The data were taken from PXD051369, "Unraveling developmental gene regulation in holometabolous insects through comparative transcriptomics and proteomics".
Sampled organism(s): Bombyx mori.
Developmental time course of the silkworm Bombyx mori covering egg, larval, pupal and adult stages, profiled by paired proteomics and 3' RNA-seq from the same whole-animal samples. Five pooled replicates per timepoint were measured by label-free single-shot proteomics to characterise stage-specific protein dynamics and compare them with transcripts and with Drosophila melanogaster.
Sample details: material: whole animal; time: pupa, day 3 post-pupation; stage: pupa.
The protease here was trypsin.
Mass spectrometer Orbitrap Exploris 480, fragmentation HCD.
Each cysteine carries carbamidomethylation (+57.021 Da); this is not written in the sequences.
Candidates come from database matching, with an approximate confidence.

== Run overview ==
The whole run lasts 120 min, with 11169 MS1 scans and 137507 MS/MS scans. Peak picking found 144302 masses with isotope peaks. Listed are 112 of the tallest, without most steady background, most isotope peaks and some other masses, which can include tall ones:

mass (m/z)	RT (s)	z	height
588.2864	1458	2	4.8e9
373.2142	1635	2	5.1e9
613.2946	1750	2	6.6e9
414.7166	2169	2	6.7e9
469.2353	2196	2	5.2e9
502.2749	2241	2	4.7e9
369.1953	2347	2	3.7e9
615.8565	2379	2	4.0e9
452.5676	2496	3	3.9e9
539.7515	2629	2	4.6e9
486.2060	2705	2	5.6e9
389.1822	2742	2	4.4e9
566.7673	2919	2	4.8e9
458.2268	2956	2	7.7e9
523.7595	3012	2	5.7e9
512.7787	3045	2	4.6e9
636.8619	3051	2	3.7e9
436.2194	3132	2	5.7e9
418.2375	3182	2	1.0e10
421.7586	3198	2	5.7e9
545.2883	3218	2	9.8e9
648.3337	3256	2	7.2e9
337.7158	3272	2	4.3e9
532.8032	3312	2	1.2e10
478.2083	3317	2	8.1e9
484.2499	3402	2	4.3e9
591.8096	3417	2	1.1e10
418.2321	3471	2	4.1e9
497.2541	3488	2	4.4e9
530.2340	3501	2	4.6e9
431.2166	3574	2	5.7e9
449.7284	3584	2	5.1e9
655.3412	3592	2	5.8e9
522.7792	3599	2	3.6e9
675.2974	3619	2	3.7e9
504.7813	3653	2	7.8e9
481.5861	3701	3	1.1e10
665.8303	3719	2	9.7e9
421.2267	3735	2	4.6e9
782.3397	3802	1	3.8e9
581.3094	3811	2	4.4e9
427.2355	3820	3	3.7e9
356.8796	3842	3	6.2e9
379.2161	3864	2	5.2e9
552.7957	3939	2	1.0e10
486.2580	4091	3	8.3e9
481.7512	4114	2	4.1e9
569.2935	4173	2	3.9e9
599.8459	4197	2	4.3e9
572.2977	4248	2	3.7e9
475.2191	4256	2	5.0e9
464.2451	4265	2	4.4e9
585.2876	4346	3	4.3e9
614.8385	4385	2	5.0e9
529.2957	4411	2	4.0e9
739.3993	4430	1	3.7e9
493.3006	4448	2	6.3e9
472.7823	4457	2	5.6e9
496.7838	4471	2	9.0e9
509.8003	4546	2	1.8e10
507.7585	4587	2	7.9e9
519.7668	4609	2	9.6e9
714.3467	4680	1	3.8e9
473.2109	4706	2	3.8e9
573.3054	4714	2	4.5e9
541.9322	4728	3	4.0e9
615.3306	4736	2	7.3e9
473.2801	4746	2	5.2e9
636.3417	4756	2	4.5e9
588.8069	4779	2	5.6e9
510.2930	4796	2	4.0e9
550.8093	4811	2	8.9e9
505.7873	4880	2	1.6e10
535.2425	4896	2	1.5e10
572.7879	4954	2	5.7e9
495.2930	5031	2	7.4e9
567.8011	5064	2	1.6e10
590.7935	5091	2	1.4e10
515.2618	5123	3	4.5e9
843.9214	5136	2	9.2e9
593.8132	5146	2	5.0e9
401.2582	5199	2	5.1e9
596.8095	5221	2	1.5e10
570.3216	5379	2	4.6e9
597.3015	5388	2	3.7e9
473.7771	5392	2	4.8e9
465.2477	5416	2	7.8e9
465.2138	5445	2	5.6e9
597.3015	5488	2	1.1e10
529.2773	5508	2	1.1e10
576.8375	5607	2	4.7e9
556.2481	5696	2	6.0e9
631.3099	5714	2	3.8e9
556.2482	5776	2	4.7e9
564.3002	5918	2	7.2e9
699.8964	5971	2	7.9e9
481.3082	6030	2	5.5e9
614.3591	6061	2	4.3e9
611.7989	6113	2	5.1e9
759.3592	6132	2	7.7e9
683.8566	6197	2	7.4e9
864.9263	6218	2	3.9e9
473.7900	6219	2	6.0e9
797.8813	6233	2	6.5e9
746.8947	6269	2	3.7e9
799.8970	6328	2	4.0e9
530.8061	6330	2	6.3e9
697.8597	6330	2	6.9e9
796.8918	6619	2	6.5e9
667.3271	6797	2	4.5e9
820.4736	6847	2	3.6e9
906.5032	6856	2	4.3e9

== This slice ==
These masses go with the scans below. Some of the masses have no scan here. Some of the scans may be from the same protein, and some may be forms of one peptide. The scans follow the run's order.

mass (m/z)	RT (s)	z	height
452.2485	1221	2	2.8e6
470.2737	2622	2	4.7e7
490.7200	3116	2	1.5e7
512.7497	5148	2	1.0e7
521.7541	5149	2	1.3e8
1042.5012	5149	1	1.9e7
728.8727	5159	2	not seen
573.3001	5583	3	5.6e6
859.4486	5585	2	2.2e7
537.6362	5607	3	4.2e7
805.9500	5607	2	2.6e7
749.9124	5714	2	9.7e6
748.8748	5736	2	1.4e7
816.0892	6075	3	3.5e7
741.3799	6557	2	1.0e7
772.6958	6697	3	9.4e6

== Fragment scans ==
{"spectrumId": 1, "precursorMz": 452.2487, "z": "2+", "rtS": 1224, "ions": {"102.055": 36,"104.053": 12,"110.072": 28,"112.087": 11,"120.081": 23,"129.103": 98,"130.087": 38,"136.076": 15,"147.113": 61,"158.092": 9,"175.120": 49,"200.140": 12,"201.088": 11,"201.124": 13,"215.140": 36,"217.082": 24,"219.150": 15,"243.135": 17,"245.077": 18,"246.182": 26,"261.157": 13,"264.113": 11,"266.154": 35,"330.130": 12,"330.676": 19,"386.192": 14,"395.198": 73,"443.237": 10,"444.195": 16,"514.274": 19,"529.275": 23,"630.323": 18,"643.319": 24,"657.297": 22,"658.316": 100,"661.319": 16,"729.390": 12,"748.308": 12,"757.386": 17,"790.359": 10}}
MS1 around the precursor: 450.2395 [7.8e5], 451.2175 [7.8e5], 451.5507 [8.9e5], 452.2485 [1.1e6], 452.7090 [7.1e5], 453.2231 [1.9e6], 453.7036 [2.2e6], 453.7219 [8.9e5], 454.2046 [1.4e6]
Fragment assignments: 102.06 (imm E), 112.09 (imm R-NH3), 129.10 (y1-H2O), 130.09 (y1-NH3), 147.11 (y1), 246.18 (y2), 529.28 (b5), 630.32 (a6), 658.32 (b6), 729.39 (a7), 757.39 (b7)
Likeliest peptide: RADSVEVK
Match confidence: possible, 55%

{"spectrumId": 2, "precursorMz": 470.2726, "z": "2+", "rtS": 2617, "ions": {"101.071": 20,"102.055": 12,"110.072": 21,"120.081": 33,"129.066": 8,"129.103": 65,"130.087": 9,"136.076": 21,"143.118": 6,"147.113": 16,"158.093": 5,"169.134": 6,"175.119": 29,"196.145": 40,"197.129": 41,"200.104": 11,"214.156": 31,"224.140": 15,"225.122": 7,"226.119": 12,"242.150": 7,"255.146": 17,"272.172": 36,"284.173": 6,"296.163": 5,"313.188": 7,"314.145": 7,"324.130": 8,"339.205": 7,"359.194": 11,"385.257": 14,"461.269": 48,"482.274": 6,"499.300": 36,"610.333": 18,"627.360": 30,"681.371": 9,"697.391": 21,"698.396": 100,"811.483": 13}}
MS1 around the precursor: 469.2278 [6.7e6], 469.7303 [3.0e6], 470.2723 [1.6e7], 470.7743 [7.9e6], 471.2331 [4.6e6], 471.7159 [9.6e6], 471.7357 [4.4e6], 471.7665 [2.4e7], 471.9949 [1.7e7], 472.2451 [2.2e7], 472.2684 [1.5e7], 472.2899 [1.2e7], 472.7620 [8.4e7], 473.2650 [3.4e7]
Fragment assignments: 101.07 (a1), 158.09 (y1-NH3), 175.12 (y1), 200.10 (AQ internal), 214.16 (a2), 224.14 (b2-H2O), 225.12 (b2-NH3), 242.15 (b2), 255.15 (y2-NH3), 272.17 (y2), 296.16 (b3-NH3), 313.19 (b3), 314.15 (AQN internal), 385.26 (y3), 461.27 (p-H2O++), 482.27 (y4-NH3), 499.30 (y4), 610.33 (y5-NH3), 627.36 (y5), 681.37 (y6-NH3), 698.40 (y6), 811.48 (y7)
Likeliest peptide: QLAQNLPR
Match confidence: confident, 99%

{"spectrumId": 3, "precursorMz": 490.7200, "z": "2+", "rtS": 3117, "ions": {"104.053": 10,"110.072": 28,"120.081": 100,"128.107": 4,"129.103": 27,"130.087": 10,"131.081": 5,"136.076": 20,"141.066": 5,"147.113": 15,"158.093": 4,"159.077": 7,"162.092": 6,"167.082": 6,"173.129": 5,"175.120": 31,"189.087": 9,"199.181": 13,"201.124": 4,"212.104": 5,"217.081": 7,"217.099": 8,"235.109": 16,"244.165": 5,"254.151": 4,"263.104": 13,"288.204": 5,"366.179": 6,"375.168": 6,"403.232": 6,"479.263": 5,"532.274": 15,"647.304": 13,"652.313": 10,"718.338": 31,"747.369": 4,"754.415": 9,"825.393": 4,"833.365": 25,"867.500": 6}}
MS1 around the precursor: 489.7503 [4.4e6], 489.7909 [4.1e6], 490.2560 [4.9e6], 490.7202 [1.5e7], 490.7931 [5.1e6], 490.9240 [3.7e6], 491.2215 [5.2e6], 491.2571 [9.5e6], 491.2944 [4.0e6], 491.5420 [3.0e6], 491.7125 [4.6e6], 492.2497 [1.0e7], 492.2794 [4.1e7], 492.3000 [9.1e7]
Fragment assignments: 120.08 (imm F), 158.09 (y1-NH3), 175.12 (y1), 235.11 (a2), 263.10 (b2), 403.23 (y3), 532.27 (y4), 647.30 (y5), 718.34 (y6), 833.37 (y7)
Likeliest peptide: FDADELDR
Match confidence: confident, 99%

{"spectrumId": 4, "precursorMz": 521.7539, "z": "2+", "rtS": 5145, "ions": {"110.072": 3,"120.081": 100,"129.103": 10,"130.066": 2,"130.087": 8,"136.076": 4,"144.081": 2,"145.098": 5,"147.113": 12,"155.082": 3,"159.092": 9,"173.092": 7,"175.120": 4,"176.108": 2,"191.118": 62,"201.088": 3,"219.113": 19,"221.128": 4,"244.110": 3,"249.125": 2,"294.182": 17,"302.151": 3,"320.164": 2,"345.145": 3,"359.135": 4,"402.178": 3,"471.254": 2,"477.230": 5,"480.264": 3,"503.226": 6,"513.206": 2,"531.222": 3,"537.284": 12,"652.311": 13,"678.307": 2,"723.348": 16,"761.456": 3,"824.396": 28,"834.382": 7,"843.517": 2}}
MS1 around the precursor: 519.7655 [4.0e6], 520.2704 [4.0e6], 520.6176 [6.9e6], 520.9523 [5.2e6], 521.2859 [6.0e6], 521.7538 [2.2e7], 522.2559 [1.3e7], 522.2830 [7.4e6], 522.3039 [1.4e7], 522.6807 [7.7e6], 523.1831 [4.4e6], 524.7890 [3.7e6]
Fragment assignments: 120.08 (imm F), 129.10 (y1-H2O), 130.09 (y1-NH3), 145.10 (TA-CO internal), 147.11 (y1), 155.08 (TA-H2O internal), 159.09 (imm W), 173.09 (TA internal), 191.12 (a2), 219.11 (b2), 221.13 (FT-CO internal), 244.11 (GW internal), 249.13 (FT internal), 294.18 (y2), 302.15 (b3-H2O), 320.16 (b3), 359.14 (DGW internal), 477.23 (y8-H2O++), 480.26 (y3), 537.28 (y4), 652.31 (y5), 723.35 (y6), 824.40 (y7)
Likeliest peptide: AFTADGWFK
Match confidence: confident, 99%

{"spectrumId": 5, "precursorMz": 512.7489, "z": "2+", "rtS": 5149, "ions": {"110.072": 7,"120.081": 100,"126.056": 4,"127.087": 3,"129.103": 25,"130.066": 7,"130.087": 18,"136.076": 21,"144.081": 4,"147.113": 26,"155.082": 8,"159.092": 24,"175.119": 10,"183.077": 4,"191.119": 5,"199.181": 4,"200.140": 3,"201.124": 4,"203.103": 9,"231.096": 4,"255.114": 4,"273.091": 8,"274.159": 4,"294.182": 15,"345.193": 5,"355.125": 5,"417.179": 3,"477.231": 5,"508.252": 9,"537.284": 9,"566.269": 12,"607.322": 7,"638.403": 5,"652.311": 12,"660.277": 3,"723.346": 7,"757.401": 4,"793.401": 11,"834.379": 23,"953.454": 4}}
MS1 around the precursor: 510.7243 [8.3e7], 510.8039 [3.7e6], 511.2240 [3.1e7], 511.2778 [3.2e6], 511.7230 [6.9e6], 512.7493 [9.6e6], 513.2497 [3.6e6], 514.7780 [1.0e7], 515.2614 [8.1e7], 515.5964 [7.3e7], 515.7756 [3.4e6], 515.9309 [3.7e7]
Against scan 4, this peptide measures about 18.01 Da lighter. Shared peaks include that scan's y1, y2, y4, y5 and y6.
Fragment assignments: 120.08 (imm F), 127.09 (T(-h2o)A-CO internal), 129.10 (y1-H2O), 130.09 (y1-NH3), 147.11 (y1), 155.08 (T(-h2o)A internal), 159.09 (imm W), 191.12 (a2), 274.16 (a3), 294.18 (y2), 417.18 (FT(-h2o)AD internal), 477.23 (y8++), 537.28 (y4), 652.31 (y5), 723.35 (y6), 953.45 (y8)
Likeliest peptide: AFT(-h2o)ADGWFK
Match confidence: probable, 85%

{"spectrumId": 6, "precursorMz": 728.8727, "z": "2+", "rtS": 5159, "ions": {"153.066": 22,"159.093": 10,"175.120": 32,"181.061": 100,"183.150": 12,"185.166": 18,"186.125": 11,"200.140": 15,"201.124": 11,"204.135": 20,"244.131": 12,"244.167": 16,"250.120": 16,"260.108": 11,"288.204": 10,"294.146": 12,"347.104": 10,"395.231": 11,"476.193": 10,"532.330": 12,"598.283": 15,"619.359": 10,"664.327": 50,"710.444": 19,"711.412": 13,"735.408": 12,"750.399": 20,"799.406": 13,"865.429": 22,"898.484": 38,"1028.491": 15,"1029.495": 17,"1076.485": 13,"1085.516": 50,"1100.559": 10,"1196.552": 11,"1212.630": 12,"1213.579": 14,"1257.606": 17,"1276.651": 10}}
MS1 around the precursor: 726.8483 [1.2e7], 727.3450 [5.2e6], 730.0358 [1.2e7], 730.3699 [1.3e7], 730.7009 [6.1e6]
Fragment assignments: 186.13 (y2-H2O), 200.14 (b2), 204.14 (y2), 1029.50 (y9), 1257.61 (y11)
Likeliest peptide: AKDLEEFFSSVGK
Match confidence: probable, 90%
Likely interfering peptide: SGVQGYDMSPFIR [z=2] - 175.12 (y1), 244.13 (b3), 288.20 (y2), 619.36 (y5), 750.40 (y6), 865.43 (y7), 1028.49 (y8), 1085.52 (y9)

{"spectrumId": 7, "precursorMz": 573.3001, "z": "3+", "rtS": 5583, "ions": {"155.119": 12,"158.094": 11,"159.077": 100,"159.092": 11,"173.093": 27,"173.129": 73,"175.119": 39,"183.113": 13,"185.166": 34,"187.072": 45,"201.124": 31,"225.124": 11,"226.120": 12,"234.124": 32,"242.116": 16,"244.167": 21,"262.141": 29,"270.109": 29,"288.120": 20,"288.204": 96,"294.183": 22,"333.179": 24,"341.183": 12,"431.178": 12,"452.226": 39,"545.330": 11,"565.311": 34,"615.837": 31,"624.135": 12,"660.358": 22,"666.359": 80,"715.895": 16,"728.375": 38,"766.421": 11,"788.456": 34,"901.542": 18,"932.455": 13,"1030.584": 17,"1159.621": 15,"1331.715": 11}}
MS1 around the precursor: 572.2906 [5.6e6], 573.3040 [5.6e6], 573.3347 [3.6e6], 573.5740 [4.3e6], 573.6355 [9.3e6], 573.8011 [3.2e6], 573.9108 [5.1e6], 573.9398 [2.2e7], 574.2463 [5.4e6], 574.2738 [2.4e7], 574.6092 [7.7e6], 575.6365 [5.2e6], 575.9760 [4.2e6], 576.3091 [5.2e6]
Fragment assignments: 159.08 (a2), 173.09 (AT internal), 173.13 (TV-CO internal), 183.11 (TV-H2O internal), 187.07 (b2), 201.12 (TV internal), 262.14 (y2), 270.11 (b3-H2O), 288.12 (b3), 333.18 (y3), 431.18 (TAEE internal), 545.33 (y5), 615.84 (y11++), 660.36 (y6), 666.36 (y12++), 715.90 (y13++), 766.42 (y14++), 788.46 (y7), 901.54 (y8), 1030.58 (y9), 1159.62 (y10), 1331.72 (y12)
Likeliest peptide: DATVTAEEIKDLVADK
Match confidence: confident, 99%

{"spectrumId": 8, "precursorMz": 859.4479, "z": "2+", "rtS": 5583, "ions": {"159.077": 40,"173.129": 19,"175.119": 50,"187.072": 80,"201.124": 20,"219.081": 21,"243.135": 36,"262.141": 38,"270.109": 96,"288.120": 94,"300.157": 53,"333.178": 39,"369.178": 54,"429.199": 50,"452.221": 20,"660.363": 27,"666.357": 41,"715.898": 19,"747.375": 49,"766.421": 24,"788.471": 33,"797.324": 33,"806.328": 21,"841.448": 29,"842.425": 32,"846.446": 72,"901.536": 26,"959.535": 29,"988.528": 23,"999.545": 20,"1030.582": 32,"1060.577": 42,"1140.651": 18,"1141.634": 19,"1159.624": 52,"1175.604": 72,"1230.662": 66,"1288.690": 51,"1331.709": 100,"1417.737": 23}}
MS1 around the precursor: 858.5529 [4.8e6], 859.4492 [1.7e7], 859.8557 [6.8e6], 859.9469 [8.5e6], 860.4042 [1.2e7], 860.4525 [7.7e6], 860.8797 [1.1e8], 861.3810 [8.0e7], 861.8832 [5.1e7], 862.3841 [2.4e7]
The same neutral mass as scan 7, at another charge and at about the same time. The peaks in common include that scan's y6, y8, y9, y10, y12, y12++, y13++ and y14++.
Fragment assignments: 159.08 (a2), 173.13 (TV-CO internal), 187.07 (b2), 201.12 (TV internal), 243.14 (EI internal), 262.14 (y2), 270.11 (b3-H2O), 288.12 (b3), 333.18 (y3), 369.18 (b4-H2O), 660.36 (y6), 666.36 (y12++), 715.90 (y13++), 766.42 (y14++), 901.54 (y8), 1030.58 (y9), 1159.62 (y10), 1230.66 (y11), 1331.71 (y12)
Likeliest peptide: DATVTAEEIKDLVADK
Match confidence: confident, 99%

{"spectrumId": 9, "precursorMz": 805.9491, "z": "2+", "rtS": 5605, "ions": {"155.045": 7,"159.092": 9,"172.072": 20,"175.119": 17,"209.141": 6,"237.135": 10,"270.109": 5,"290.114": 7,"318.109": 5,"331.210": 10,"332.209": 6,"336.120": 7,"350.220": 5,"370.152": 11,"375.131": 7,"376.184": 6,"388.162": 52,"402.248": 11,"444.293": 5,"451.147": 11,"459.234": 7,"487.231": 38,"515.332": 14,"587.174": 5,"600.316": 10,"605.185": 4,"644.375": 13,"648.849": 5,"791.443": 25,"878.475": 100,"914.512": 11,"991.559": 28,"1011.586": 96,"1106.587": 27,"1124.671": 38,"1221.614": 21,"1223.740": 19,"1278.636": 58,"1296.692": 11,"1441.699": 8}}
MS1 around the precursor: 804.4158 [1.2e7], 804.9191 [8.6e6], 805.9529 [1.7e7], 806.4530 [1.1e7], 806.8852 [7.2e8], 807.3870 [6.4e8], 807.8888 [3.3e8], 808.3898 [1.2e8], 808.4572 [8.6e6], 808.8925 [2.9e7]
Fragment assignments: 175.12 (y1), 350.22 (HVI internal), 370.15 (b3-H2O), 388.16 (b3), 444.29 (y4), 459.23 (a4), 487.23 (b4), 600.32 (b5), 1011.59 (y9), 1124.67 (y10), 1223.74 (y11)
Likeliest peptide: SYHVIPVEIEGVIR
Match confidence: probable, 90%
Likely interfering peptide: GNYGDDISFELAGVR [z=2] - 172.07 (b2), 331.21 (y3), 402.25 (y4), 515.33 (y5), 644.38 (y6), 791.44 (y7), 878.48 (y8), 991.56 (y9), 1106.59 (y10), 1221.61 (y11), 1278.64 (y12), 1441.70 (y13)

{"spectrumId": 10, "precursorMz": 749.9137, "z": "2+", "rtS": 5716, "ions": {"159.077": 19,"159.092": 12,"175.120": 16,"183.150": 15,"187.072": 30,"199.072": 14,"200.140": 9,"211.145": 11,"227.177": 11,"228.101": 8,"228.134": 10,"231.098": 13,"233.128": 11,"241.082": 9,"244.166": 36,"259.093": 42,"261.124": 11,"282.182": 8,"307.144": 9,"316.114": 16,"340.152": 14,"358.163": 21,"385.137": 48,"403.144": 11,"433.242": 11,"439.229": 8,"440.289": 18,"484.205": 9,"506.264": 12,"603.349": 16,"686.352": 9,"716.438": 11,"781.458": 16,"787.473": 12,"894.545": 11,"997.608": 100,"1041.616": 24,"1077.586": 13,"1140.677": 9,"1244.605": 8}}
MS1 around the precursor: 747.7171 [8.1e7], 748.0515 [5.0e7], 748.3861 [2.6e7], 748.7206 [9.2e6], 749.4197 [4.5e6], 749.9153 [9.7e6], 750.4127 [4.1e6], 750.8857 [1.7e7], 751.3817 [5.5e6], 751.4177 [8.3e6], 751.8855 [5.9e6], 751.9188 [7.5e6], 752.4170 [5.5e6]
Fragment assignments: 159.08 (a2), 183.15 (PL-CO internal), 187.07 (b2), 211.15 (PL internal), 282.18 (PLA internal), 316.11 (b3), 385.14 (b4-H2O), 403.14 (b4), 433.24 (y4), 484.21 (b5-H2O), 603.35 (y6), 716.44 (y7), 787.47 (y8), 997.61 (y10)
Likeliest peptide: DAESVPLALGLTGQK
Match confidence: confident, 99%

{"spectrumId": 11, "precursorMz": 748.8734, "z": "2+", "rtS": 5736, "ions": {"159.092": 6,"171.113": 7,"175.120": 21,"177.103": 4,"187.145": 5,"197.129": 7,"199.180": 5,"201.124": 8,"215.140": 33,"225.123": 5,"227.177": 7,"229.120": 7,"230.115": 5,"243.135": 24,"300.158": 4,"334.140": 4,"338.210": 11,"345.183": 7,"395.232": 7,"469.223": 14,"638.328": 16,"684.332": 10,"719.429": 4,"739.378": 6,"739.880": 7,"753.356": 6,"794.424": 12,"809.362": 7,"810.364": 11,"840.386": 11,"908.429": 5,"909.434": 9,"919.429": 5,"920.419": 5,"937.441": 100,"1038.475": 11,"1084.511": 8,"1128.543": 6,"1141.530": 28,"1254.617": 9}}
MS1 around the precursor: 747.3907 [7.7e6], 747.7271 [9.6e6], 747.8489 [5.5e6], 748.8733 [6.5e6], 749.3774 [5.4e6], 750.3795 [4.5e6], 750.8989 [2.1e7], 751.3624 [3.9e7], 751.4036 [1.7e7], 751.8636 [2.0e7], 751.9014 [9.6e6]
Fragment assignments: 171.11 (LG internal), 175.12 (y1), 199.18 (LL-CO internal), 215.14 (a2), 225.12 (b2-H2O), 227.18 (LL internal), 243.14 (b2), 338.21 (b3-H2O), 395.23 (b4-H2O), 469.22 (y8++), 638.33 (y5), 753.36 (y6), 840.39 (y7), 919.43 (y8-H2O), 920.42 (y8-NH3), 937.44 (y8), 1084.51 (y9), 1141.53 (y10), 1254.62 (y11)
Likeliest peptide: ELLGFPSDTTFNR
Match confidence: confident, 99%

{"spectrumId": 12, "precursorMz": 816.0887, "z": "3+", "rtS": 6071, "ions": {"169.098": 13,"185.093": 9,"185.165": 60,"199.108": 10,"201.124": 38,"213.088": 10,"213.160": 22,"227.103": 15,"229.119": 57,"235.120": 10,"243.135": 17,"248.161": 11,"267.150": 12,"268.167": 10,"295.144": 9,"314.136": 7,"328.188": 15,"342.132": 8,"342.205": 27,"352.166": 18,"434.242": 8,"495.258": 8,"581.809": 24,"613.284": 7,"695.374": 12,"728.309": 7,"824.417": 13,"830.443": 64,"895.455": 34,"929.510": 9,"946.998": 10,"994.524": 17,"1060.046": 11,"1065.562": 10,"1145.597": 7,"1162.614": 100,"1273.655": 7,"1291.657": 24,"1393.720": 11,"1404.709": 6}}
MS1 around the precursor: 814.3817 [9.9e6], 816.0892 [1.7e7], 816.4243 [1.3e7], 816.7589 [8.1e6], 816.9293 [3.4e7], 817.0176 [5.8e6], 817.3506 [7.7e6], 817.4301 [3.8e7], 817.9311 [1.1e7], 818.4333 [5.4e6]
Fragment assignments: 185.17 (a2), 213.16 (b2), 248.16 (y2), 314.14 (PES internal), 328.19 (b3), 342.13 (DPE internal), 434.24 (y3), 613.28 (PESGLE internal), 830.44 (y7), 929.51 (y8), 947.00 (y17++), 1060.05 (y19++), 1393.72 (y12)
Likeliest peptide: LVDPESGLEITEPHVPGELWTK
Match confidence: probable, 90%
Likely interfering peptide: DLIEPAVAESLANYK [z=2] - 229.12 (b2), 342.21 (b3), 495.26 (y4), 695.37 (y6), 824.42 (y7), 895.46 (y8), 994.52 (y9), 1065.56 (y10), 1162.61 (y11), 1291.66 (y12)

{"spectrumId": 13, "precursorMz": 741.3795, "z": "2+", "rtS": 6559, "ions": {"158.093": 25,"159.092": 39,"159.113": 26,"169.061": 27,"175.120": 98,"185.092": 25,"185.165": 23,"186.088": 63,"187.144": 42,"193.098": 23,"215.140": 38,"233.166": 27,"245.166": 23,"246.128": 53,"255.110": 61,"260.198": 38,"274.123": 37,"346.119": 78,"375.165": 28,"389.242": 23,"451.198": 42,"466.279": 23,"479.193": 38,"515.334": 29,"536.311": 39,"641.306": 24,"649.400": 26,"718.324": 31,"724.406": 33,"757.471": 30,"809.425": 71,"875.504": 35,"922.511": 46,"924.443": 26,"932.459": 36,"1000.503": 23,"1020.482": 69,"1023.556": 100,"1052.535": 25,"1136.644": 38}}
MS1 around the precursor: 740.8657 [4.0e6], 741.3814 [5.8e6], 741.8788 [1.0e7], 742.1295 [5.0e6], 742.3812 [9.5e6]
Fragment assignments: 158.09 (a2), 169.06 (b2-NH3), 186.09 (b2), 260.20 (y2), 346.12 (b3), 389.24 (y3), 536.31 (y4), 649.40 (y5), 809.43 (y6), 922.51 (y7), 1023.56 (y8), 1136.64 (y9)
Likeliest peptide: ANCLTLCLFELK
Match confidence: confident, 99%

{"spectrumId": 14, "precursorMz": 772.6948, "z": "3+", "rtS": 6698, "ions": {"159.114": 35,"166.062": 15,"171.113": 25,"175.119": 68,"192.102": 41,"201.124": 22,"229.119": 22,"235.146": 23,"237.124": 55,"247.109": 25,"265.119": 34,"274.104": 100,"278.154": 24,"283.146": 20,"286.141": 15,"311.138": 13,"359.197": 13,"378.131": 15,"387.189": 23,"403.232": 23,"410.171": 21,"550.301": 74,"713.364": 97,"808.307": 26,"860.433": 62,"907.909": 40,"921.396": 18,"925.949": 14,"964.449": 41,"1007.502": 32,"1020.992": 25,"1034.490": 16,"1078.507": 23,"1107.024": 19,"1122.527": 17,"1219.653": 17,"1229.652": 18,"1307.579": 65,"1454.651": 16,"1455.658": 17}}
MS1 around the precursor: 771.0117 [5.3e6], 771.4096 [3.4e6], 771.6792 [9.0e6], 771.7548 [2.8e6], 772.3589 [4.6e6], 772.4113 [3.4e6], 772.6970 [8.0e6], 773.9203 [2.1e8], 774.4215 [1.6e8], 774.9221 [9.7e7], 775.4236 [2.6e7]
Fragment assignments: 175.12 (y1), 201.12 (DI-CO internal), 229.12 (DI internal), 274.10 (b3), 283.15 (FY-CO internal), 286.14 (GDI internal), 311.14 (FY internal), 359.20 (a4), 387.19 (b4), 403.23 (y3), 410.17 (DFF internal), 550.30 (y4), 713.36 (y5), 860.43 (y6), 907.91 (y13++), 964.45 (y14++), 1007.50 (y7), 1020.99 (y15++), 1078.51 (y16++), 1107.02 (y17++), 1122.53 (y8), 1307.58 (b11), 1454.65 (b12), 1455.66 (b12 M+1)
Likeliest peptide: TGDILYRDEEDFFYFVER at M+2
Match confidence: confident, 99%

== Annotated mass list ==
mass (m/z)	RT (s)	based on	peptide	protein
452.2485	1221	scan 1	RADSVEVK (uncertain)	Luciferin 4-monooxygenase (A0A8R2M247), if the peptide is right
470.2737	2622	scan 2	QLAQNLPR	Luciferin 4-monooxygenase (A0A8R2M247)
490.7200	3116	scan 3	FDADELDR	RRM domain-containing protein (A0A8R1WLZ9)
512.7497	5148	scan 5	AFT(-h2o)ADGWFK	Luciferin 4-monooxygenase (A0A8R2M247)
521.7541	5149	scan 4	AFTADGWFK	Luciferin 4-monooxygenase (A0A8R2M247)
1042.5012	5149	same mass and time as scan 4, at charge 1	AFTADGWFK	Luciferin 4-monooxygenase (A0A8R2M247)
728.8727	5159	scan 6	AKDLEEFFSSVGK	RRM domain-containing protein (A0A8R1WLZ9)
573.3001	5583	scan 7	DATVTAEEIKDLVADK	Luciferin 4-monooxygenase (A0A8R2M247)
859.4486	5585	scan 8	DATVTAEEIKDLVADK	Luciferin 4-monooxygenase (A0A8R2M247)
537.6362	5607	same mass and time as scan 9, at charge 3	SYHVIPVEIEGVIR	Luciferin 4-monooxygenase (A0A8R2M247)
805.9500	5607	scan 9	SYHVIPVEIEGVIR	Luciferin 4-monooxygenase (A0A8R2M247)
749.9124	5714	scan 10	DAESVPLALGLTGQK	RRM domain-containing protein (A0A8R1WLZ9)
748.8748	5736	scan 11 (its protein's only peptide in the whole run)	ELLGFPSDTTFNR	pofut2 (rests on one peptide)
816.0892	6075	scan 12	LVDPESGLEITEPHVPGELWTK	Luciferin 4-monooxygenase (A0A8R2M247)
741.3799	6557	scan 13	ANCLTLCLFELK	Luciferin 4-monooxygenase (A0A8R2M247)
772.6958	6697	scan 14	TGDILYRDEEDFFYFVER at M+2	Luciferin 4-monooxygenase (A0A8R2M247)

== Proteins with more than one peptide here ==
- Scans 2, 4, 5, 7, 8, 9, 12, 13 and 14: 7 peptides of Luciferin 4-monooxygenase (A0A8R2M247). These scans cover residues 198-209, 353-374, 391-417, 426-439, 470-485 and 517-524 of its 525 residues. Scan 1 may belong here too.
- Scans 3, 6 and 10: 3 peptides of RRM domain-containing protein (101739548, A0A8R1WLZ9). These scans cover residues 173-185, 210-224 and 346-353 of its 514 residues.